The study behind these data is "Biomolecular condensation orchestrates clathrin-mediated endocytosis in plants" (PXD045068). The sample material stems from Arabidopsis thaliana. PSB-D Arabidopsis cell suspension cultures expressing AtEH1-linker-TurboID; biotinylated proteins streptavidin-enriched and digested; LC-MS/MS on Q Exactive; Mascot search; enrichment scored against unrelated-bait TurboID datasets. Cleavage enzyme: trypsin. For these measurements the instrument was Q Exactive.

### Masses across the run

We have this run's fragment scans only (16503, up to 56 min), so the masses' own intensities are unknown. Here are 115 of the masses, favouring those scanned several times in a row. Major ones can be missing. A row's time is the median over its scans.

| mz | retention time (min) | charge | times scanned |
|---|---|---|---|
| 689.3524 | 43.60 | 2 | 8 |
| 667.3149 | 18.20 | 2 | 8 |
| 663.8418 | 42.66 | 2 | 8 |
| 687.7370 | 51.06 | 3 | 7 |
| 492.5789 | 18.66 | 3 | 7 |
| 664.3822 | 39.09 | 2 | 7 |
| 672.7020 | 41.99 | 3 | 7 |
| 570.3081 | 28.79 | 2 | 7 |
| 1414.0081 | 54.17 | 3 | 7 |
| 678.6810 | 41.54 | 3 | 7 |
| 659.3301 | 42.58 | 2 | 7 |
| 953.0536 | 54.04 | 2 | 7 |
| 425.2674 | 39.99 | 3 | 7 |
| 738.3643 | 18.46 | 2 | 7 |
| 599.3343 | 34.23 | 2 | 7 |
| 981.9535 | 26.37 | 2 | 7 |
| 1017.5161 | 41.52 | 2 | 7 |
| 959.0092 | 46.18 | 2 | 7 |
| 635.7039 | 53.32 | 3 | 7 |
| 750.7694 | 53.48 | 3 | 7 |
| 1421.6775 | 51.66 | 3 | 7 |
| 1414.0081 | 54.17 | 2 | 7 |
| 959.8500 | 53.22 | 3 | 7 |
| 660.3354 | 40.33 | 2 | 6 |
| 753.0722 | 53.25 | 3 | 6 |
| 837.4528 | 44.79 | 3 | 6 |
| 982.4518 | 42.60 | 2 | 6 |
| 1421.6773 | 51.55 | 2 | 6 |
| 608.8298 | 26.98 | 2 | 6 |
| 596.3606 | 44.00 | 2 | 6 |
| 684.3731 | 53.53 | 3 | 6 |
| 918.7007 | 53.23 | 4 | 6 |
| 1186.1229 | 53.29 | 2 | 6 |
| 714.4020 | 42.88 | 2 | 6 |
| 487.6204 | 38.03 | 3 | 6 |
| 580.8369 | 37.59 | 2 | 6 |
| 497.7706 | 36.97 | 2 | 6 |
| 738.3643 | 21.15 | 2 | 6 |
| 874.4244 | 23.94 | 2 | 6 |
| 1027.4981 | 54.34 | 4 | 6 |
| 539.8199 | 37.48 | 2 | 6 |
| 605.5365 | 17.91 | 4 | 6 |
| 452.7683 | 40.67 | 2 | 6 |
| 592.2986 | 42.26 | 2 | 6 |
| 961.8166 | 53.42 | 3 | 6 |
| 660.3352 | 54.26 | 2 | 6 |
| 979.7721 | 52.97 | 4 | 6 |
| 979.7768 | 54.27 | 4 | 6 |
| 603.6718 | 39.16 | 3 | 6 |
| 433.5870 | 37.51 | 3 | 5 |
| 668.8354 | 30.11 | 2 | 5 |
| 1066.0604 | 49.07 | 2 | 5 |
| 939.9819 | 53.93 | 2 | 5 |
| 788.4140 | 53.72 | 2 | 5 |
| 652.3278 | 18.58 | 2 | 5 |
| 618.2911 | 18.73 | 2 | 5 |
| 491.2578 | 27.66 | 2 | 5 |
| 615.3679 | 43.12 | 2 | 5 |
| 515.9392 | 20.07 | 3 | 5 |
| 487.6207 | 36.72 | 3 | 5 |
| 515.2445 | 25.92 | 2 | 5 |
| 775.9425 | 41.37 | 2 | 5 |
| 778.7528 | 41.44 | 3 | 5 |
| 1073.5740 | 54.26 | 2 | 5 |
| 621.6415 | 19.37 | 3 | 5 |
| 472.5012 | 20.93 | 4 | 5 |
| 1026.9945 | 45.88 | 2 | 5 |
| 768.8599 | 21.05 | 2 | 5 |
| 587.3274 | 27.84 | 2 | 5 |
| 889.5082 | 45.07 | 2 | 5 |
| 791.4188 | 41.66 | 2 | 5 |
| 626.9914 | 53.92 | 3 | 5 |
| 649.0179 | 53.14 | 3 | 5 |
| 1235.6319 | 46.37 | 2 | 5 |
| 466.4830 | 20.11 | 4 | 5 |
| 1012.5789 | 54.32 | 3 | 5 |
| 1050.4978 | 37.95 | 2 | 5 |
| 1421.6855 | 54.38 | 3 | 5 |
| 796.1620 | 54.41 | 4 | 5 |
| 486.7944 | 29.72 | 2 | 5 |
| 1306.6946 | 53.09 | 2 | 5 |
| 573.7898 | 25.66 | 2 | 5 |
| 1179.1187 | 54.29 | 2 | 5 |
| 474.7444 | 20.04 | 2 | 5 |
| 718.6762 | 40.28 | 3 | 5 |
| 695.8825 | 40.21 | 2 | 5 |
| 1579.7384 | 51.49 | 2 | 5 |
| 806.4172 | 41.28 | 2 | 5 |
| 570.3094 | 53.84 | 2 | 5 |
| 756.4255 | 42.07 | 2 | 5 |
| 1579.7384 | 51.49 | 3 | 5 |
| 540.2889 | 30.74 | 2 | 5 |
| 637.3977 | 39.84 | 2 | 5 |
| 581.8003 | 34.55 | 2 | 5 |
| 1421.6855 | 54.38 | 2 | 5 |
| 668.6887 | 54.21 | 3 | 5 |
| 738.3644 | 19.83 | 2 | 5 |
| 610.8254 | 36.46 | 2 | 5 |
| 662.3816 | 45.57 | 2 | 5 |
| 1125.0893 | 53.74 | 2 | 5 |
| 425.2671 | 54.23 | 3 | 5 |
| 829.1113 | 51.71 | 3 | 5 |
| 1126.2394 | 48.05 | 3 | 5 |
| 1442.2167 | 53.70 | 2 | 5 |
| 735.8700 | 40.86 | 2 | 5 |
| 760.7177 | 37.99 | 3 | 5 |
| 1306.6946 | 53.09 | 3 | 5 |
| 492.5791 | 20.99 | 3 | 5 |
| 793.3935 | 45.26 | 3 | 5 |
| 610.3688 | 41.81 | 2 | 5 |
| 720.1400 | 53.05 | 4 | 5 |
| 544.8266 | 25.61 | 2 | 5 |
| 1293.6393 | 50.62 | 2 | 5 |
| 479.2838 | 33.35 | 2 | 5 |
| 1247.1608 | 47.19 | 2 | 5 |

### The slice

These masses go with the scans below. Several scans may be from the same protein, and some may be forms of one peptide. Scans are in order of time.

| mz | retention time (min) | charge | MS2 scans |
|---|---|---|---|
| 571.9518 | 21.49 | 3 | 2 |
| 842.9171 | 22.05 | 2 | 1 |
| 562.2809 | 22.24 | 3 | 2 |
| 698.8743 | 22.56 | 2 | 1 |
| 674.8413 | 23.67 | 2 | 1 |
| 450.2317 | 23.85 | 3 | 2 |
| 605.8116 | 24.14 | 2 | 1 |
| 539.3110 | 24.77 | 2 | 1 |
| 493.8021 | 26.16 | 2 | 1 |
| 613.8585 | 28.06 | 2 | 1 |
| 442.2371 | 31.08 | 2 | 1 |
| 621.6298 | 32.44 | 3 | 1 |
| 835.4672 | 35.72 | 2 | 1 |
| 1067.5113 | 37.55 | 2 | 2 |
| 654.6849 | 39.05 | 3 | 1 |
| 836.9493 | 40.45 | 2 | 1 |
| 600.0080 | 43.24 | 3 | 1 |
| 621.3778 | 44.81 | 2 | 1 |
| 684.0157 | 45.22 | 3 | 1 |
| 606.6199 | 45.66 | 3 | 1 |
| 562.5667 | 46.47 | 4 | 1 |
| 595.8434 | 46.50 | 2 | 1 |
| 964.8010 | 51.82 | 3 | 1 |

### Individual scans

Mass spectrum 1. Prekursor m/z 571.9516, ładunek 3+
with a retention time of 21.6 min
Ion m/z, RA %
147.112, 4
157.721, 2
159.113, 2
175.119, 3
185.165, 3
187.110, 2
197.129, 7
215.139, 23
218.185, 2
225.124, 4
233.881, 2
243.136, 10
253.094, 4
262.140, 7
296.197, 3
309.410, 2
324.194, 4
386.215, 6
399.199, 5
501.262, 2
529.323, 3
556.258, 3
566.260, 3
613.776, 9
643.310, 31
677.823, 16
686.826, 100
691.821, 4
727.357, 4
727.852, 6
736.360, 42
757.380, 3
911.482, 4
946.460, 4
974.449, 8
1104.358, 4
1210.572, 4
Candidate: ELVSGTTDRENLHDK
Est. probability: 0.99
Also possible: -
Marked peaks:
y1: 147.112
int. VS-CO: 159.113
int. VS: 187.110
a2: 215.139
b2-H2O: 225.124
b2: 243.136
int. HD: 253.094
y2: 262.140
b3-H2O: 324.194
y3: 399.199
y11++: 643.310
y12-H2O++: 677.823
y12++: 686.826
y13-H2O++: 727.357
y13-NH3++: 727.852
y13++: 736.360
y10-H2O: 1210.572

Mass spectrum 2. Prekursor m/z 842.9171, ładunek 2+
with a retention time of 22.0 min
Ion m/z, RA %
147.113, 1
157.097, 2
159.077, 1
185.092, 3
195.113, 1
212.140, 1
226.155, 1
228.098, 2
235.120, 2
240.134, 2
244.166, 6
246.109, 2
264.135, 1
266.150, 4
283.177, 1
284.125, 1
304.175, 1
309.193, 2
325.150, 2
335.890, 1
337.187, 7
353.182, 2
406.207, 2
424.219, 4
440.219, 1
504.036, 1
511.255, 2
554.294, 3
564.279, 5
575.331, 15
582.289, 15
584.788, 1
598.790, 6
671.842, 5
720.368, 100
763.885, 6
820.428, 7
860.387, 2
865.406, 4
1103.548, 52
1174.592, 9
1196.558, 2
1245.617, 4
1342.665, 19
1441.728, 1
Candidate: SASPPAAPADSSAPPHPK
Est. probability: 0.99
Also possible: -
Marked peaks:
y1: 147.113
int. SP-CO: 157.097
b2: 159.077
int. SP: 185.092
int. PP: 195.113
y2-H2O: 226.155
b3-H2O: 228.098
int. PH: 235.120
int. PAA: 240.134
y2: 244.166
b3: 246.109
int. PPA: 266.150
int. PAD: 284.125
b4-H2O: 325.150
int. PPAA: 337.187
int. ASPP: 353.182
b5: 440.219
b6: 511.255
a7: 554.294
b7-H2O: 564.279
y5: 575.331
b7: 582.289
y14++: 671.842
y15++: 720.368
y16++: 763.885
y8: 820.428
b10: 865.406
y11: 1103.548
y12: 1174.592
y13: 1245.617
y14: 1342.665

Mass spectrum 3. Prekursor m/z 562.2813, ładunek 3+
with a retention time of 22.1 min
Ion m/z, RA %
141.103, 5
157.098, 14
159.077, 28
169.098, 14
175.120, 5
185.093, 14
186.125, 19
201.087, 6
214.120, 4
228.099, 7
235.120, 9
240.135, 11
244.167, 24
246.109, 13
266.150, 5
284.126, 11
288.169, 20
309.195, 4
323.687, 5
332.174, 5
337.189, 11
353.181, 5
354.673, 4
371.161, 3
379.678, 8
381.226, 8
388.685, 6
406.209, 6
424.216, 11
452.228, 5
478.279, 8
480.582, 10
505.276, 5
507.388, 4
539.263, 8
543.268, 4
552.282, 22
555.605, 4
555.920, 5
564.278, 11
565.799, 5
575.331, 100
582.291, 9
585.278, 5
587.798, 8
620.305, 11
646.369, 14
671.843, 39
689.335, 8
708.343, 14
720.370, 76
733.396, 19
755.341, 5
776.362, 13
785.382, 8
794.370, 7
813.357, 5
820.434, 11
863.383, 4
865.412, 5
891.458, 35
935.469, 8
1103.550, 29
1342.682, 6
The same neutral mass as scan 2, in a different charge state and at about the same time. Recurring here: that scan's b10, y2, y5, y8, y11, y14, y14++ and y15++.
Candidate: SASPPAAPADSSAPPHPK
Est. probability: 0.99
Also possible: -
Marked peaks:
int. PA-CO: 141.103
int. SP-CO: 157.098
b2: 159.077
int. PA: 169.098
int. SP: 185.093
b3-H2O: 228.099
int. PH: 235.120
int. PAA: 240.135
y2: 244.167
b3: 246.109
int. PPA: 266.150
int. PAD: 284.126
y5++: 288.169
y6++: 323.687
int. PPH: 332.174
int. PPAA: 337.189
int. ASPP: 353.181
y3: 381.226
y4: 478.279
y15+++: 480.582
int. PPAAPA: 505.276
y11++: 552.282
b7-H2O: 564.278
y5: 575.331
b7: 582.291
y12++: 587.798
y6: 646.369
y14++: 671.843
y15++: 720.370
y7: 733.396
y8: 820.434
b10: 865.412
y9: 935.469
y11: 1103.550
y14: 1342.682

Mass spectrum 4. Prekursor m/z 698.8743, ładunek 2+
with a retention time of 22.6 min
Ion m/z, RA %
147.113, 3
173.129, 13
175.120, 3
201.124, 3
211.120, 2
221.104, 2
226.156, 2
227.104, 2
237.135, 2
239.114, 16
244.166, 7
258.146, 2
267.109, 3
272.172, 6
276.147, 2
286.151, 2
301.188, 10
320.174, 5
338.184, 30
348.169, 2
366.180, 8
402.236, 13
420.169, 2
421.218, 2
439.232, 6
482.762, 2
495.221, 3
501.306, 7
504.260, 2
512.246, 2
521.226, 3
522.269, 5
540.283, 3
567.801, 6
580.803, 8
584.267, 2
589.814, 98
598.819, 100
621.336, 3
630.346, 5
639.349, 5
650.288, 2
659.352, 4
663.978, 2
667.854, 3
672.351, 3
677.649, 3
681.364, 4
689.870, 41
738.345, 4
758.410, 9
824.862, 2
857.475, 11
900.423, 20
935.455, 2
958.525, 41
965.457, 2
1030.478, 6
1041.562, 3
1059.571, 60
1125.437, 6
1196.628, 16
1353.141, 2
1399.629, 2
Candidate: TVHTTVQEVTGPK
Est. probability: 0.99
Also possible: -
Marked peaks:
y1: 147.113
a2: 173.129
b2: 201.124
int. HT-CO: 211.120
int. HT-H2O: 221.104
y2-H2O: 226.156
int. VH: 237.135
int. HT: 239.114
y2: 244.166
int. VTG: 258.146
y3: 301.188
b6++: 320.174
b3: 338.184
y4: 402.236
b4-H2O: 421.218
b4: 439.232
y5: 501.306
b5-H2O: 522.269
b5: 540.283
y11-H2O++: 589.814
y11++: 598.819
b6-H2O: 621.336
y6: 630.346
b6: 639.349
parent-H2O++: 689.870
y7: 758.410
y8: 857.475
y9: 958.525
y10-H2O: 1041.562
y10: 1059.571
y11: 1196.628

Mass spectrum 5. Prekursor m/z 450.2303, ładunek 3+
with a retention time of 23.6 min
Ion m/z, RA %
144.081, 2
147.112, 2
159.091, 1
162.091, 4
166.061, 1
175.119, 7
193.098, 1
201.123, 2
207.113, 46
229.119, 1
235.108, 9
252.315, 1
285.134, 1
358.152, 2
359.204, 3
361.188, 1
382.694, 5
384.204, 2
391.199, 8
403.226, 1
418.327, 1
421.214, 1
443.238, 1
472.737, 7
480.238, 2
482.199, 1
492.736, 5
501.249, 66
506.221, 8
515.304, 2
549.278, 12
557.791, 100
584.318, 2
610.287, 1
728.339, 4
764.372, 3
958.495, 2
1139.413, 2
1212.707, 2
Candidate: SFLGYHERPSR
Est. probability: 0.99
Also possible: -
Marked peaks:
y1: 175.119
a2: 207.113
b2: 235.108
int. GYH: 358.152
y3: 359.204
y6-NH3++: 382.694
y7++: 472.737
y8-NH3++: 492.736
y8++: 501.249
y4: 515.304
y9-NH3++: 549.278
y9++: 557.791
y6-NH3: 764.372

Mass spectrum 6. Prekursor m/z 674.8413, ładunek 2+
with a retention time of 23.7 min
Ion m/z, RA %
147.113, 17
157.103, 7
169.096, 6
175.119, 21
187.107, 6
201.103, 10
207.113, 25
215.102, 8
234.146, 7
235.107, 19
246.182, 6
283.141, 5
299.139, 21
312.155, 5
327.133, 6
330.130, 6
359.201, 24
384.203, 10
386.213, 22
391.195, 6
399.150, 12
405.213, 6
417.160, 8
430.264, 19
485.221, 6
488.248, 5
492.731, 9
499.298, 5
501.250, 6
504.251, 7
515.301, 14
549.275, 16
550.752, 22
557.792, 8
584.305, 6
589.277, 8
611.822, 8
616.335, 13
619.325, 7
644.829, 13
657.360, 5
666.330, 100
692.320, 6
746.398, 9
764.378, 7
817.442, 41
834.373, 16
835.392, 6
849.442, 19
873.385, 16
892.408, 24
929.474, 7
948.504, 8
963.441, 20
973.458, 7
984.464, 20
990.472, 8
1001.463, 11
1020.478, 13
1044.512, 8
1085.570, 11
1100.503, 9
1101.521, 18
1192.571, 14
Same neutral mass as scan 5, in a different charge state and at about the same time. The peaks in common include that scan's b2, y1, y3, y4, y8++ and y9++.
Candidate: SFLGYHERPSR
Est. probability: 0.99
Also possible: -
Marked peaks:
y1: 175.119
a2: 207.113
b2: 235.107
y3: 359.201
b4: 405.213
y8-NH3++: 492.731
y8++: 501.250
y4: 515.301
y9-NH3++: 549.275
y9++: 557.792
parent-NH3++: 666.330
y6-NH3: 764.378
b7: 834.373
b8-NH3: 973.458
y8-NH3: 984.464
b8: 990.472

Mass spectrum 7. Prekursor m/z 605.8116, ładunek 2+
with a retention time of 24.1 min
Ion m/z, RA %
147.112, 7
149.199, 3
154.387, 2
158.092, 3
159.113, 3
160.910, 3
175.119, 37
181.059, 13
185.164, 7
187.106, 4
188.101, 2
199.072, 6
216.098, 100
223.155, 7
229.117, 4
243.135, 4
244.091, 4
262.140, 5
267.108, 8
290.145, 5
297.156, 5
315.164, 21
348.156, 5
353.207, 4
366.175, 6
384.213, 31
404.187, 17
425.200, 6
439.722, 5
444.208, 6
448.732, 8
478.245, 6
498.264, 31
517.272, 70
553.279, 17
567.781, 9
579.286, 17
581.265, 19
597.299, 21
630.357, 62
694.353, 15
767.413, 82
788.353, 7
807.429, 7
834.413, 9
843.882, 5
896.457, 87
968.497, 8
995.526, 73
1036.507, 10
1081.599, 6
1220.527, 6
Candidate: SQVEHILNDR
Est. probability: 0.99
Also possible: -
Marked peaks:
y1-NH3: 158.092
y1: 175.119
a2: 188.101
b2-NH3: 199.072
b2: 216.098
int. VE: 229.117
int. EH: 267.108
y2: 290.145
b3-H2O: 297.156
b3: 315.164
int. VEH: 366.175
y6++: 384.213
y3: 404.187
y7-H2O++: 439.722
b4: 444.208
y7++: 448.732
y8++: 498.264
y4: 517.272
b5: 581.265
parent-NH3++: 597.299
y5: 630.357
b6: 694.353
y6: 767.413
b7: 807.429
y7: 896.457
y8: 995.526
b9: 1036.507

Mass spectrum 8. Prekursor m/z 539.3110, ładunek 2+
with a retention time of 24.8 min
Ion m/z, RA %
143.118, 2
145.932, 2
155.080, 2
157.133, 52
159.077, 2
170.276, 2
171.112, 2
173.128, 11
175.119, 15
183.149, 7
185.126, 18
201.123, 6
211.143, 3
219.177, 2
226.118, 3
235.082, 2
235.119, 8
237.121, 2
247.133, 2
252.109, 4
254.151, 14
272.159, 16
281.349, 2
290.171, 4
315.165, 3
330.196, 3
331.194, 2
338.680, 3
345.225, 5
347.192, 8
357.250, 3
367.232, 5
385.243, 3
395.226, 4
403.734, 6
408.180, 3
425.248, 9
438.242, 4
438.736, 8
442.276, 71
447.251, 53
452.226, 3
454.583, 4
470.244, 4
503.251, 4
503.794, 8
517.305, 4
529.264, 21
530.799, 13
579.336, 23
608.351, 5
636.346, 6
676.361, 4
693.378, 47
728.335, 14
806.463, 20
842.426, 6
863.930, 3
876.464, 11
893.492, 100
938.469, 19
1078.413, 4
Candidate: LASIGFSRAR
Est. probability: 0.65
Also possible: LASGIFSRAR - 0.10
These differ by one swap of neighbours.
Marked peaks (best match):
int. IG-CO: 143.118
a2: 157.133
int. AS: 159.077
int. IG: 171.112
int. SI-CO: 173.128
y1: 175.119
b2: 185.126
int. SI: 201.123
b3-H2O: 254.151
b3: 272.159
y6-NH3++: 338.680
y6++: 347.192
a4: 357.250
b4-H2O: 367.232
b4: 385.243
y7-NH3++: 395.226
y7++: 403.734
y8-H2O++: 438.242
y8-NH3++: 438.736
y8++: 447.251
parent-NH3++: 530.799
y5: 636.346
b7: 676.361
y6: 693.378
y7: 806.463
y8-NH3: 876.464
y8: 893.492

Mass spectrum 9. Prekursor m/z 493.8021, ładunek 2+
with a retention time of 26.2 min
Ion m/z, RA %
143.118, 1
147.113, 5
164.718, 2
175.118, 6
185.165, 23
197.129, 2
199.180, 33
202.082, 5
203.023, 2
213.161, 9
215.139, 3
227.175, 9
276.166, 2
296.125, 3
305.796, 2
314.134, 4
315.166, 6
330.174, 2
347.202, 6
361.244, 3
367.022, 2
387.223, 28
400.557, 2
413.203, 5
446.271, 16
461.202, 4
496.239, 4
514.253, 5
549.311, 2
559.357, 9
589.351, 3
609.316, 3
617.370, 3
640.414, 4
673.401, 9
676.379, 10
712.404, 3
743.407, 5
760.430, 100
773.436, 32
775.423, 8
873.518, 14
Candidate: IISNLVATR
Est. probability: 0.99
Also possible: -
Marked peaks:
y1: 175.118
int. LV-CO: 185.165
a2: 199.180
int. SN: 202.082
int. LV: 213.161
b2: 227.175
y2: 276.166
int. ISN: 315.166
y3-NH3: 330.174
y3: 347.202
y4: 446.271
y5: 559.357
y6: 673.401
y7-NH3: 743.407
y7: 760.430
y8: 873.518

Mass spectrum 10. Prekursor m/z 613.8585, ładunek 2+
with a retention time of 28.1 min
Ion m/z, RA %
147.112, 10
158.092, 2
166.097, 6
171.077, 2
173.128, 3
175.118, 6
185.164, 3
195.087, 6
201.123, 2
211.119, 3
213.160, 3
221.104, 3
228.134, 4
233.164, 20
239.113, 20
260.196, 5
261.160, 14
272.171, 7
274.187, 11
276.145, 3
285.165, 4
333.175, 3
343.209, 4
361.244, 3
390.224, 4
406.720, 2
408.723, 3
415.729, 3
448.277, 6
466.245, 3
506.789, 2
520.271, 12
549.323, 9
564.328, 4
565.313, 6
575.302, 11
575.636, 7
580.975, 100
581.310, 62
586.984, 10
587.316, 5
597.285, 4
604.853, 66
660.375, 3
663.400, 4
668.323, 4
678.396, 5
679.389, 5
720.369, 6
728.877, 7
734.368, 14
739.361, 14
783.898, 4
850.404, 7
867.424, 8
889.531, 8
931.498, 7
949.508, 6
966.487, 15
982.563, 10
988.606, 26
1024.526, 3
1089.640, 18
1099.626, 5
Candidate: HTVNLLTSTIK
Est. probability: 0.99
Also possible: -
Marked peaks:
y1: 147.112
a2: 211.119
b2-H2O: 221.104
b2: 239.113
y2: 260.196
y3: 361.244
b7++: 390.224
y4: 448.277
y5: 549.323
b5: 565.313
parent-H2O++: 604.853
b6-H2O: 660.375
b6: 678.396
y8: 889.531
b9-H2O: 949.508
y9: 988.606
y10: 1089.640

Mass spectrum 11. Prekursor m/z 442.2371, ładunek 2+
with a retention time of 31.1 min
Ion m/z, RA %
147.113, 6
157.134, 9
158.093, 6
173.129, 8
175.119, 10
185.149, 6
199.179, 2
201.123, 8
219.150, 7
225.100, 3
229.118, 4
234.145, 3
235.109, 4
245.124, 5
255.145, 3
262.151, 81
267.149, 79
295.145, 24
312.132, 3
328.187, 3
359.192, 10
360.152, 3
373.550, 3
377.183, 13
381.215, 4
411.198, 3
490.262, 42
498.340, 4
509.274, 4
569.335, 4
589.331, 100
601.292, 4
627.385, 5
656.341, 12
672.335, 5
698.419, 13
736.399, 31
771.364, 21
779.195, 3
Candidate: FFVLDSR
Est. probability: 0.99
Also possible: -
Marked peaks:
y1-NH3: 158.093
y1: 175.119
int. LD-CO: 201.123
int. LD: 229.118
y2-NH3: 245.124
y2: 262.151
a2: 267.149
b2: 295.145
int. VLD: 328.187
y3-NH3: 360.152
y4: 490.262
y5: 589.331
y6: 736.399

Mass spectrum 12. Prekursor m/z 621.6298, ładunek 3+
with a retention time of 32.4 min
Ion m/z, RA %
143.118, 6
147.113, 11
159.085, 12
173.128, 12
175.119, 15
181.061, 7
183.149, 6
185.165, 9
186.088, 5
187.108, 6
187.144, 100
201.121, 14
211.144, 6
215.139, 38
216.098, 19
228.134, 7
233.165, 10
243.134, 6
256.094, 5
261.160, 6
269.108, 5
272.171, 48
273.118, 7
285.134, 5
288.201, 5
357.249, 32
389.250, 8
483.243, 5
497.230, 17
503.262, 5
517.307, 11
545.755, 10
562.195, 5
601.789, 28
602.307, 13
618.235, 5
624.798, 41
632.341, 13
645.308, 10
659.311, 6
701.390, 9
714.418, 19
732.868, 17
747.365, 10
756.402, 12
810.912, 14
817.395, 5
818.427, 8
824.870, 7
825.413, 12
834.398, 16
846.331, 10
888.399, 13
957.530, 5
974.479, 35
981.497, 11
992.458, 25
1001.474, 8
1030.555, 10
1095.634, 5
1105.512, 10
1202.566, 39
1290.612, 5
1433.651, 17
Candidate: TLSQGSSPMSMDFHPIK
Est. probability: 0.99
Also possible: -
Marked peaks:
y1: 147.113
a2: 187.144
b2: 215.139
int. SQG: 273.118
y3: 357.249
int. PMSMD: 562.195
y10++: 601.789
y11++: 645.308
y6: 756.402
y15++: 824.870
y8: 974.479
y9: 1105.512
y10: 1202.566
y13: 1433.651

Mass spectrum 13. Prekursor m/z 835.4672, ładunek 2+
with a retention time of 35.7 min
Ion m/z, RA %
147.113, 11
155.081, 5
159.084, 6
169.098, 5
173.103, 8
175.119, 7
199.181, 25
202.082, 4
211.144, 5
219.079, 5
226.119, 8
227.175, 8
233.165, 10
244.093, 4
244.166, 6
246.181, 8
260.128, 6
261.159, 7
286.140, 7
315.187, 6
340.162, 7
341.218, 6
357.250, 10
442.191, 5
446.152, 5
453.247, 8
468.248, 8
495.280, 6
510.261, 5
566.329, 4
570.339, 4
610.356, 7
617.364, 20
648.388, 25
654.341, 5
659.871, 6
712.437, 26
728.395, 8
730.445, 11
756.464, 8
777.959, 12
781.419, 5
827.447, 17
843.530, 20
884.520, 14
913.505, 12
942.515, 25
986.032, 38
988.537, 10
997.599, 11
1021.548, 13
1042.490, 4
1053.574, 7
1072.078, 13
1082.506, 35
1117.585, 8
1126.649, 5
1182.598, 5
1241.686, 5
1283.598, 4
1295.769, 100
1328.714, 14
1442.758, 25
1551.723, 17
Candidate: DMKPQNILIGAGSVVK
Est. probability: 0.99
Also possible: -
Marked peaks:
y1: 147.113
a2: 219.079
y2: 246.181
int. PQN: 340.162
int. PQNI: 453.247
int. PQNIL: 566.329
y7: 617.364
y13++: 648.388
b13-H2O++: 654.341
y14++: 712.437
y8: 730.445
y15++: 777.959
y9: 843.530
b9: 1053.574
y13: 1295.769
Probably mixed in: IINSDEIQSVVNPIK [z=2] - b2 227.175, b3 341.218, y3 357.250, y7 756.464, y8 884.520, y9 997.599, y10 1126.649, y12 1328.714, y13 1442.758

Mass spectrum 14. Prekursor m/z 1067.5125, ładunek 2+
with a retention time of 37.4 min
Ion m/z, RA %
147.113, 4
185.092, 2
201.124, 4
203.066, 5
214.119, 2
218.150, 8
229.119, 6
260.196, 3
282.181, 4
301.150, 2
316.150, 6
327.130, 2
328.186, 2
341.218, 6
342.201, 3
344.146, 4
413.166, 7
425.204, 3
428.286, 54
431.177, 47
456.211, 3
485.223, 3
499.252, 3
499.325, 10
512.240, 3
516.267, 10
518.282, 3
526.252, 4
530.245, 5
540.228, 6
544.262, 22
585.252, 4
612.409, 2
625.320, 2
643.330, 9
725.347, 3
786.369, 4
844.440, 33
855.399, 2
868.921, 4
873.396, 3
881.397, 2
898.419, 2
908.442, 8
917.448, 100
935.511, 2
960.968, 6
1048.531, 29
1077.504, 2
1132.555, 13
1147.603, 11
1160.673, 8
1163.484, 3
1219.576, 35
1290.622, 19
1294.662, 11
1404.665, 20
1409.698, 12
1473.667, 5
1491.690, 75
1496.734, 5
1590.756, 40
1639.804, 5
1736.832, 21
Candidate: VNSPPTEDFVGFPTQEEIK
Est. probability: 0.90
Also possible: -
Marked peaks:
y1: 147.113
b2: 214.119
y2: 260.196
b3: 301.150
int. PPTE: 425.204
int. PTQE: 456.211
y4: 518.282
int. PPTED: 540.228
int. PTQEE: 585.252
b7: 725.347
y7: 844.440
y15++: 868.921
y16-H2O++: 908.442
y16++: 917.448
y17++: 960.968
y9: 1048.531
y10: 1147.603
y11: 1294.662
y12: 1409.698
y14: 1639.804
y15: 1736.832

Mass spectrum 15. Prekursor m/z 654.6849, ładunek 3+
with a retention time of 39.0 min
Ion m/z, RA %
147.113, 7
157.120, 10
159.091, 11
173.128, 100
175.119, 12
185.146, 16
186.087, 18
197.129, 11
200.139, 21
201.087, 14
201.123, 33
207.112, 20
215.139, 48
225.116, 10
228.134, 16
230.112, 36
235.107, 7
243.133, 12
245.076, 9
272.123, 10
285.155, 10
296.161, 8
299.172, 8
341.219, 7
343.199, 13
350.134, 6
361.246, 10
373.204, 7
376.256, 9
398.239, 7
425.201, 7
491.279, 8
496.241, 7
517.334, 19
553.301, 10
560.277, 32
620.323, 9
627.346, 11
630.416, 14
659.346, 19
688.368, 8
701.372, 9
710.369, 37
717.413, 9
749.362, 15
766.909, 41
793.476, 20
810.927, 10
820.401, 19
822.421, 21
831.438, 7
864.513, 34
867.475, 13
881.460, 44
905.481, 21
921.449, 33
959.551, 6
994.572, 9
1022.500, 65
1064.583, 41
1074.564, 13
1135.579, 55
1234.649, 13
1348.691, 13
Candidate: SITQLANVLTTAEEDKTK
Est. probability: 0.99
Also possible: -
Marked peaks:
y1: 147.113
a2: 173.128
int. AN: 186.087
int. IT-H2O: 197.129
int. AE: 201.087
b2: 201.123
int. IT: 215.139
int. TQ: 230.112
int. ED: 245.076
int. ANV: 285.155
int. LAN: 299.172
int. ITQ: 343.199
y3: 376.256
int. LANV: 398.239
y4: 491.279
y5: 620.323
y13++: 710.369
y6: 749.362
y14++: 766.909
y7: 820.401
y15-NH3++: 822.421
y16++: 881.460
y8: 921.449
y9: 1022.500
y10: 1135.579
y11: 1234.649
y12: 1348.691

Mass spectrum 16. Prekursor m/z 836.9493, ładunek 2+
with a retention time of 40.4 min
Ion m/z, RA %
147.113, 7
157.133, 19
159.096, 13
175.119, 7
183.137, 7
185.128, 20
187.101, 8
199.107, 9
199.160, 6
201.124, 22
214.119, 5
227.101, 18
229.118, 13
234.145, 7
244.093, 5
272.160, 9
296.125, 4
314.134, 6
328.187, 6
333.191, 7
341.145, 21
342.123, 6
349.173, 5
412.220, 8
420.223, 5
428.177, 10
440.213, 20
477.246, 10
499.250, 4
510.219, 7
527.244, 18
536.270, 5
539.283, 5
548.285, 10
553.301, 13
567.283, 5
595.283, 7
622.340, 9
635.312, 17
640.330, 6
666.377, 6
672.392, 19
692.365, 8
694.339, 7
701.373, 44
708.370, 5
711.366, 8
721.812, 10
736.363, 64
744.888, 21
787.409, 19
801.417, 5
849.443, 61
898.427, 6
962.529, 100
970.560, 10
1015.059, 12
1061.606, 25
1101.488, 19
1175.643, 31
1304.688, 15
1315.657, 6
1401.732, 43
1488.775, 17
Candidate: AISPENVLITSAGSWK
Est. probability: 0.99
Also possible: -
Marked peaks:
y1: 147.113
a2: 157.133
b2: 185.128
int. PE-CO: 199.107
int. IS: 201.124
int. NV: 214.119
int. PE: 227.101
int. EN: 244.093
b3: 272.160
int. SPE-H2O: 296.125
int. SPE: 314.134
y2: 333.191
int. PEN: 341.145
y3: 420.223
int. SPEN: 428.177
int. PENV: 440.213
y4: 477.246
y5: 548.285
int. PENVL: 553.301
y6: 635.312
int. PENVLI: 666.377
y13-H2O++: 692.365
b7-NH3: 694.339
y13++: 701.373
b7: 711.366
y7: 736.363
y14++: 744.888
y8: 849.443
y9: 962.529
y10: 1061.606
y11: 1175.643
y12: 1304.688
y13: 1401.732
y14: 1488.775

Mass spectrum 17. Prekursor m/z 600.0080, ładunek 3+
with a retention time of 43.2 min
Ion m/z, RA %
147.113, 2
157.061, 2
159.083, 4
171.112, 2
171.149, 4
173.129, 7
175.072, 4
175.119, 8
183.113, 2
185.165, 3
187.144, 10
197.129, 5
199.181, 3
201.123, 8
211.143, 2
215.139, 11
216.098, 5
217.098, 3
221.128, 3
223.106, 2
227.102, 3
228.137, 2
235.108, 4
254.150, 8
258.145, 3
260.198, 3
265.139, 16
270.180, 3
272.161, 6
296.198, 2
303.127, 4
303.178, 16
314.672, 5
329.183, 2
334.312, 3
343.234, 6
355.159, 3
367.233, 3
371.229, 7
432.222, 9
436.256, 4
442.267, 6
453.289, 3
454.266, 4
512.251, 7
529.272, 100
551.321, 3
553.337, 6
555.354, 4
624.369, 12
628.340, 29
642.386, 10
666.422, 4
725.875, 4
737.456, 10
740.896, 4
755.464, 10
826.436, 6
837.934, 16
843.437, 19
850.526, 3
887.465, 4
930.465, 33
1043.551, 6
Candidate: ITGVIASLLSSQVPEQR
Est. probability: 0.99
Also possible: -
Marked peaks:
int. SS-H2O: 157.061
int. SL-CO: 173.129
int. SS: 175.072
y1: 175.119
int. SL-H2O: 183.113
a2: 187.144
b2-H2O: 197.129
int. SL: 201.123
b2: 215.139
int. SQ: 216.098
int. PE: 227.102
int. QV: 228.137
b3-H2O: 254.150
int. TGV: 258.145
y4++: 265.139
int. GVI: 270.180
b3: 272.161
y2: 303.178
y5++: 314.672
a4: 343.234
int. PEQ: 355.159
b4: 371.229
y3: 432.222
y4-NH3: 512.251
y4: 529.272
b6: 555.354
b7-H2O: 624.369
y5: 628.340
b7: 642.386
b8-H2O: 737.456
b8: 755.464
y7: 843.437
b9-H2O: 850.526
y8: 930.465
y9: 1043.551

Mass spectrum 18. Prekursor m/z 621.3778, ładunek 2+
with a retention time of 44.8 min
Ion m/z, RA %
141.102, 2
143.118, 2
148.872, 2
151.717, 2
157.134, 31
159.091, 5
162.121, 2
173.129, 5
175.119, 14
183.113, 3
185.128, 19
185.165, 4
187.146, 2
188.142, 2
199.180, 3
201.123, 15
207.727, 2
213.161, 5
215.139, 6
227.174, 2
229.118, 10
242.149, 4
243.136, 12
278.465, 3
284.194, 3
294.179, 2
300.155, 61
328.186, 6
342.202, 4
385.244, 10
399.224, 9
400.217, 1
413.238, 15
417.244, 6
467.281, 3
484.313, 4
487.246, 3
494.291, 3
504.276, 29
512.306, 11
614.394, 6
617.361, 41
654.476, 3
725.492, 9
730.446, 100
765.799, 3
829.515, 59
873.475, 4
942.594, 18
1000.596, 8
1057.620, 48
Candidate: ALDLVLLSLER
Est. probability: 0.99
Also possible: -
Marked peaks:
a2: 157.134
int. LS-CO: 173.129
y1: 175.119
int. LS-H2O: 183.113
b2: 185.128
int. LV-CO: 185.165
int. LL-CO: 199.180
int. LS: 201.123
int. LV: 213.161
int. LL: 227.174
int. LD: 229.118
b3: 300.155
int. DLV: 328.186
int. LDL: 342.202
a4: 385.244
y3-NH3: 400.217
b4: 413.238
y3: 417.244
a5: 484.313
y4-NH3: 487.246
b5-H2O: 494.291
y4: 504.276
b5: 512.306
y5: 617.361
y6: 730.446
y7: 829.515
y8: 942.594
y9: 1057.620

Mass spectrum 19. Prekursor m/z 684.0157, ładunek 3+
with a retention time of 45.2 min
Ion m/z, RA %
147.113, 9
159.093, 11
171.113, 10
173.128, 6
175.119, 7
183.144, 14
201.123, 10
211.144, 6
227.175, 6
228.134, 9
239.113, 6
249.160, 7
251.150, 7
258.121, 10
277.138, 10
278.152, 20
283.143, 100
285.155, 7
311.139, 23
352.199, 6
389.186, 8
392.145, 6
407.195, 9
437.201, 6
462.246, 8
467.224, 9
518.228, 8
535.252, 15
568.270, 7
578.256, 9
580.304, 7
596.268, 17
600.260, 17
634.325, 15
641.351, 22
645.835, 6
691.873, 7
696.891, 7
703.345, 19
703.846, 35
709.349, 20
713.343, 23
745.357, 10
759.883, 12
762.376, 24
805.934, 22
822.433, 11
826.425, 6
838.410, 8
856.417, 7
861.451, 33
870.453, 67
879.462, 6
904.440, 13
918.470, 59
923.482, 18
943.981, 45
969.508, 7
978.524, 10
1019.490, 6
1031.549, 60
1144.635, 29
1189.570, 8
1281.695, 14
Candidate: YFEDLTHLLGVQVQEMK
Est. probability: 0.99
Also possible: -
Marked peaks:
y1: 147.113
int. LG: 171.113
int. LL: 227.175
int. VQ: 228.134
int. TH: 239.113
int. HL: 251.150
y2: 278.152
a2: 283.143
int. GVQ: 285.155
b2: 311.139
int. LTH: 352.199
y3-H2O: 389.186
int. FED: 392.145
y3: 407.195
int. DLTH: 467.224
y4-NH3: 518.228
y4: 535.252
y5: 634.325
y11++: 641.351
y12++: 691.873
y6-NH3: 745.357
y6: 762.376
y14++: 805.934
b14++: 822.433
y7: 861.451
y15++: 870.453
y8: 918.470
y16++: 943.981
b8: 1019.490
y9: 1031.549
y10: 1144.635
b10: 1189.570
y11: 1281.695

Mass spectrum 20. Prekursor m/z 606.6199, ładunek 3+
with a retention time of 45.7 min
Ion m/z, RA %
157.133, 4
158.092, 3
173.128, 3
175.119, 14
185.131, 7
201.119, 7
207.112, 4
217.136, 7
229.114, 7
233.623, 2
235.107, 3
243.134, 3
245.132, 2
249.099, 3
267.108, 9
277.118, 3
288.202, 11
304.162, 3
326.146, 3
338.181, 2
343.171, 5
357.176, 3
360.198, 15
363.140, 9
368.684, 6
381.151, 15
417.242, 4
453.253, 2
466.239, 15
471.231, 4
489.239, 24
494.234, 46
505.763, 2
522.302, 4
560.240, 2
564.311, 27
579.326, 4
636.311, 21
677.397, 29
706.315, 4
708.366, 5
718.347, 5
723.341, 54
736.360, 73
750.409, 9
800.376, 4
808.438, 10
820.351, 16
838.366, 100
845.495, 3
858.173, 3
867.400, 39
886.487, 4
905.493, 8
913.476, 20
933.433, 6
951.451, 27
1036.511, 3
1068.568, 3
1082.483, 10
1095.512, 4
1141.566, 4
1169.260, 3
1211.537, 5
Candidate: HENIIEMLDSFENAR
Est. probability: 0.99
Also possible: -
Marked peaks:
y1-NH3: 158.092
y1: 175.119
int. SF-CO: 207.112
int. ML-CO: 217.136
int. SF: 235.107
int. IE: 243.134
int. ML: 245.132
b2-H2O: 249.099
b2: 267.108
int. FE: 277.118
b5++: 304.162
y3-NH3: 343.171
int. ENI: 357.176
y3: 360.198
b3-H2O: 363.140
b6++: 368.684
b3: 381.151
a4: 466.239
y4-H2O: 471.231
y4: 489.239
b4: 494.234
y5: 636.311
y6-NH3: 706.315
a6: 708.366
b6-H2O: 718.347
y6: 723.341
b6: 736.360
y7-H2O: 820.351
y7: 838.366
b7: 867.400
y8-H2O: 933.433
y8: 951.451
y9: 1082.483
b9: 1095.512
y10: 1211.537
Probably mixed in: LASLHIDYPMLFELR [z=3] - y2 288.202, y3 417.242, b5 522.302, y4 564.311, y5 677.397, b7 750.409, y6 808.438, y7 905.493, b8 913.476, b10 1141.566

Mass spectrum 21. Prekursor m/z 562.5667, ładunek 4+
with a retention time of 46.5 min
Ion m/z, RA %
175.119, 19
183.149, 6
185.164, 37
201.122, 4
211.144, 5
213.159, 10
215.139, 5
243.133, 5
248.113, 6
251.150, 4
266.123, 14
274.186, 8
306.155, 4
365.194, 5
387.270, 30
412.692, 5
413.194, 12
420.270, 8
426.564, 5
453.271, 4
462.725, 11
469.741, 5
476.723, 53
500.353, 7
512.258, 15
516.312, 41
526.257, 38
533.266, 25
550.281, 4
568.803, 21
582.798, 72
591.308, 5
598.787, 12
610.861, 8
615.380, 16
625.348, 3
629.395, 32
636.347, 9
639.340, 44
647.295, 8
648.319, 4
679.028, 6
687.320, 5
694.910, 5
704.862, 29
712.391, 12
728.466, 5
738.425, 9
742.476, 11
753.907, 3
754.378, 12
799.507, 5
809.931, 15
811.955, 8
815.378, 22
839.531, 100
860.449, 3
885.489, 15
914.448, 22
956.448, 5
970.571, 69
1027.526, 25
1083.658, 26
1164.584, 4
Candidate: IVGAHFFSPAHLMPLLEIVR
Est. probability: 0.50
Also possible: IVGAHFFSPAHIMPLLEIVR - 0.50
I/L variants: identical fragment masses.
Marked peaks (best match):
y1: 175.119
int. PL-CO: 183.149
a2: 185.164
int. PL: 211.144
b2: 213.159
int. LE-CO: 215.139
int. LE: 243.133
int. HL: 251.150
int. GAH: 266.123
y2: 274.186
int. PAH: 306.155
int. VGAH: 365.194
y3: 387.270
int. GAHF: 413.194
y7++: 420.270
b12+++: 426.564
int. PLLE: 453.271
b9-H2O++: 469.741
y4: 516.312
int. PAHLM: 550.281
b11++: 582.798
y10++: 610.861
b6: 625.348
y5: 629.395
y16+++: 636.347
b12++: 639.340
y18+++: 679.028
y12++: 694.910
b13++: 704.862
y13++: 738.425
y6: 742.476
b15++: 809.931
y14++: 811.955
y7: 839.531
y15++: 885.489
y8: 970.571
b10: 1027.526
y9: 1083.658
b11: 1164.584

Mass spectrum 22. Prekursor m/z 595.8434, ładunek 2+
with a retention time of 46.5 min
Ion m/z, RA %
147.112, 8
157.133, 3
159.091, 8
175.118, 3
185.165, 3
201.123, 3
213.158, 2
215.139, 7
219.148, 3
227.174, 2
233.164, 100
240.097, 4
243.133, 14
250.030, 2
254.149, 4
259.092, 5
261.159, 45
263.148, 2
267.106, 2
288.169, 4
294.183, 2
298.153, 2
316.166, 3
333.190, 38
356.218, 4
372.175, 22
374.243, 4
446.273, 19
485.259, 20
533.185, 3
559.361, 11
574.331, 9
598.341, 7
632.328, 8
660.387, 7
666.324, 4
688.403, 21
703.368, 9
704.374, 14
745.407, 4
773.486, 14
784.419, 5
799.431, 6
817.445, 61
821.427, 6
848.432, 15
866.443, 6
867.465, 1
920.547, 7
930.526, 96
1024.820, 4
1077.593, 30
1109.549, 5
Candidate: LFLEELLWK
Est. probability: 0.99
Also possible: -
Marked peaks:
y1: 147.112
Imm-W: 159.091
int. LE-CO: 215.139
int. LL: 227.174
a2: 233.164
int. LE: 243.133
int. EE: 259.092
b2: 261.159
y2-NH3: 316.166
y2: 333.190
int. ELL: 356.218
int. LEE: 372.175
b3: 374.243
y3: 446.273
int. LEEL: 485.259
y4: 559.361
b5: 632.328
y5: 688.403
b6: 745.407
y6-H2O: 799.431
y6: 817.445
y7: 930.526
y8: 1077.593

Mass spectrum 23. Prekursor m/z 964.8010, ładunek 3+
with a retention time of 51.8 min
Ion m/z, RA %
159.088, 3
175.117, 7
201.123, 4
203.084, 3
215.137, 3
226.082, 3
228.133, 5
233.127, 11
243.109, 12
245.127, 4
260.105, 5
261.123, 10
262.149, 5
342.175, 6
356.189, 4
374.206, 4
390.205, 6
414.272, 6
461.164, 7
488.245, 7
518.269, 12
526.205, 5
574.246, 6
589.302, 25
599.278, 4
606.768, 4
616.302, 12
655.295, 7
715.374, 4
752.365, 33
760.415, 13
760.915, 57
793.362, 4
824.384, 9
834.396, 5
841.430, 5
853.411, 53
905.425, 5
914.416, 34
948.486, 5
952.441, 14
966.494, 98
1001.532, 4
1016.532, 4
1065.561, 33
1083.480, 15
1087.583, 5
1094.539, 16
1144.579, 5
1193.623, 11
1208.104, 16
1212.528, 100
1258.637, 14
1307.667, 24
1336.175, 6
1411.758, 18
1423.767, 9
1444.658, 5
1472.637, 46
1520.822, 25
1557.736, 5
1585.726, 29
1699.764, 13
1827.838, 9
Candidate: [Gln->pyro-Glu]-QGYELLHQMEPYINQVLTYAQQSR
Est. probability: 0.99
Also possible: -
Marked peaks:
y1: 175.117
int. LT: 215.137
int. IN: 228.133
int. PY-CO: 233.127
int. NQ: 243.109
int. QM: 260.105
int. PY: 261.123
y2: 262.149
int. NQV: 342.175
int. INQ: 356.189
int. PYI: 374.206
y3: 390.205
b4: 461.164
int. PYIN: 488.245
y4: 518.269
int. HQME: 526.205
b5: 574.246
y5: 589.302
b10++: 606.768
int. PYINQ: 616.302
b11++: 655.295
int. PYINQV: 715.374
y6: 752.365
b13++: 793.362
b7: 824.384
y7: 853.411
b15++: 914.416
y8-H2O: 948.486
b8: 952.441
y8: 966.494
y9: 1065.561
b9: 1083.480
y18-H2O++: 1094.539
y10: 1193.623
y20-NH3++: 1208.104
b10: 1212.528
y11: 1307.667
b12: 1472.637
a13: 1557.736
b13: 1585.726
b14: 1699.764
b15: 1827.838

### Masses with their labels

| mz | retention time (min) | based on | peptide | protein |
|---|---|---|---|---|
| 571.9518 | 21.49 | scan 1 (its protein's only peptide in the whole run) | ELVSGTTDRENLHDK | JMJ22 (rests on one peptide) |
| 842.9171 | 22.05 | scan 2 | SASPPAAPADSSAPPHPK | PEX14 |
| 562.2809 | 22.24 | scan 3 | SASPPAAPADSSAPPHPK | PEX14 |
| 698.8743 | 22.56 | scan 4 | TVHTTVQEVTGPK | SCYL2B |
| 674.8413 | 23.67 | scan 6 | SFLGYHERPSR | a variant or close relative of AGD3 |
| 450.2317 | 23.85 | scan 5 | SFLGYHERPSR | a variant or close relative of AGD3 |
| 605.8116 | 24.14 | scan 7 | SQVEHILNDR | AGD3 |
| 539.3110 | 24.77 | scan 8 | LASIGFSRAR (uncertain) | - |
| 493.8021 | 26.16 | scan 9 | IISNLVATR | TIO |
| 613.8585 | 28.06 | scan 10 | HTVNLLTSTIK | AGD3 (or a close relative) |
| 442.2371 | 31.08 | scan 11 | FFVLDSR | AGD3 |
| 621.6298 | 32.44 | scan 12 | TLSQGSSPMSMDFHPIK | TPL (or a close relative) |
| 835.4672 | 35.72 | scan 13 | DMKPQNILIGAGSVVK | TIO |
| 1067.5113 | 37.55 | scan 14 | VNSPPTEDFVGFPTQEEIK | TIO |
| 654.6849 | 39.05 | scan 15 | SITQLANVLTTAEEDKTK | TIO |
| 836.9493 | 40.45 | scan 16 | AISPENVLITSAGSWK | SCYL2B |
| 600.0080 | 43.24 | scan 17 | ITGVIASLLSSQVPEQR | AGD3 |
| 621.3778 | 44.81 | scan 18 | ALDLVLLSLER | TIO |
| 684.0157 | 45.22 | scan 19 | YFEDLTHLLGVQVQEMK | PEX14 |
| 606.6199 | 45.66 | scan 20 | HENIIEMLDSFENAR | TIO |
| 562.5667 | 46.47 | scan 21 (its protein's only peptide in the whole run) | IVGAHFFSPAHLMPLLEIVR (I or L uncertain) | AIM1 (or a close relative) (rests on one peptide) |
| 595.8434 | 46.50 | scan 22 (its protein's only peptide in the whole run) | LFLEELLWK | ARC5 (rests on one peptide) |
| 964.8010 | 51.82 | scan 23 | [Gln->pyro-Glu]-QGYELLHQMEPYINQVLTYAQQSR | AGD3 |

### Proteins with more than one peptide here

- Scans 2, 3 and 19: 2 peptides of Peroxisomal membrane protein PEX14 (PEX14, Q9FXT6). These scans cover residues 241-257 and 310-327 of its 507 residues.
- Scans 4 and 16: 2 peptides of SCY1-like protein 2 B (SCYL2B, Q9C9H8). These scans cover residues 22-34 and 195-210 of its 909 residues.
- Scans 5, 6, 7, 10, 11, 17 and 23: 6 peptides of ADP-ribosylation factor GTPase-activating protein AGD3 (AGD3, Q5W7F2) or of its close relatives.
- Scans 9, 13, 14, 15, 18 and 20: 6 peptides of Serine/threonine-protein kinase TIO (TIO, Q2QAV0). These scans cover residues 62-76, 127-142, 321-339, 368-378, 400-408 and 1194-1211 of its 1322 residues.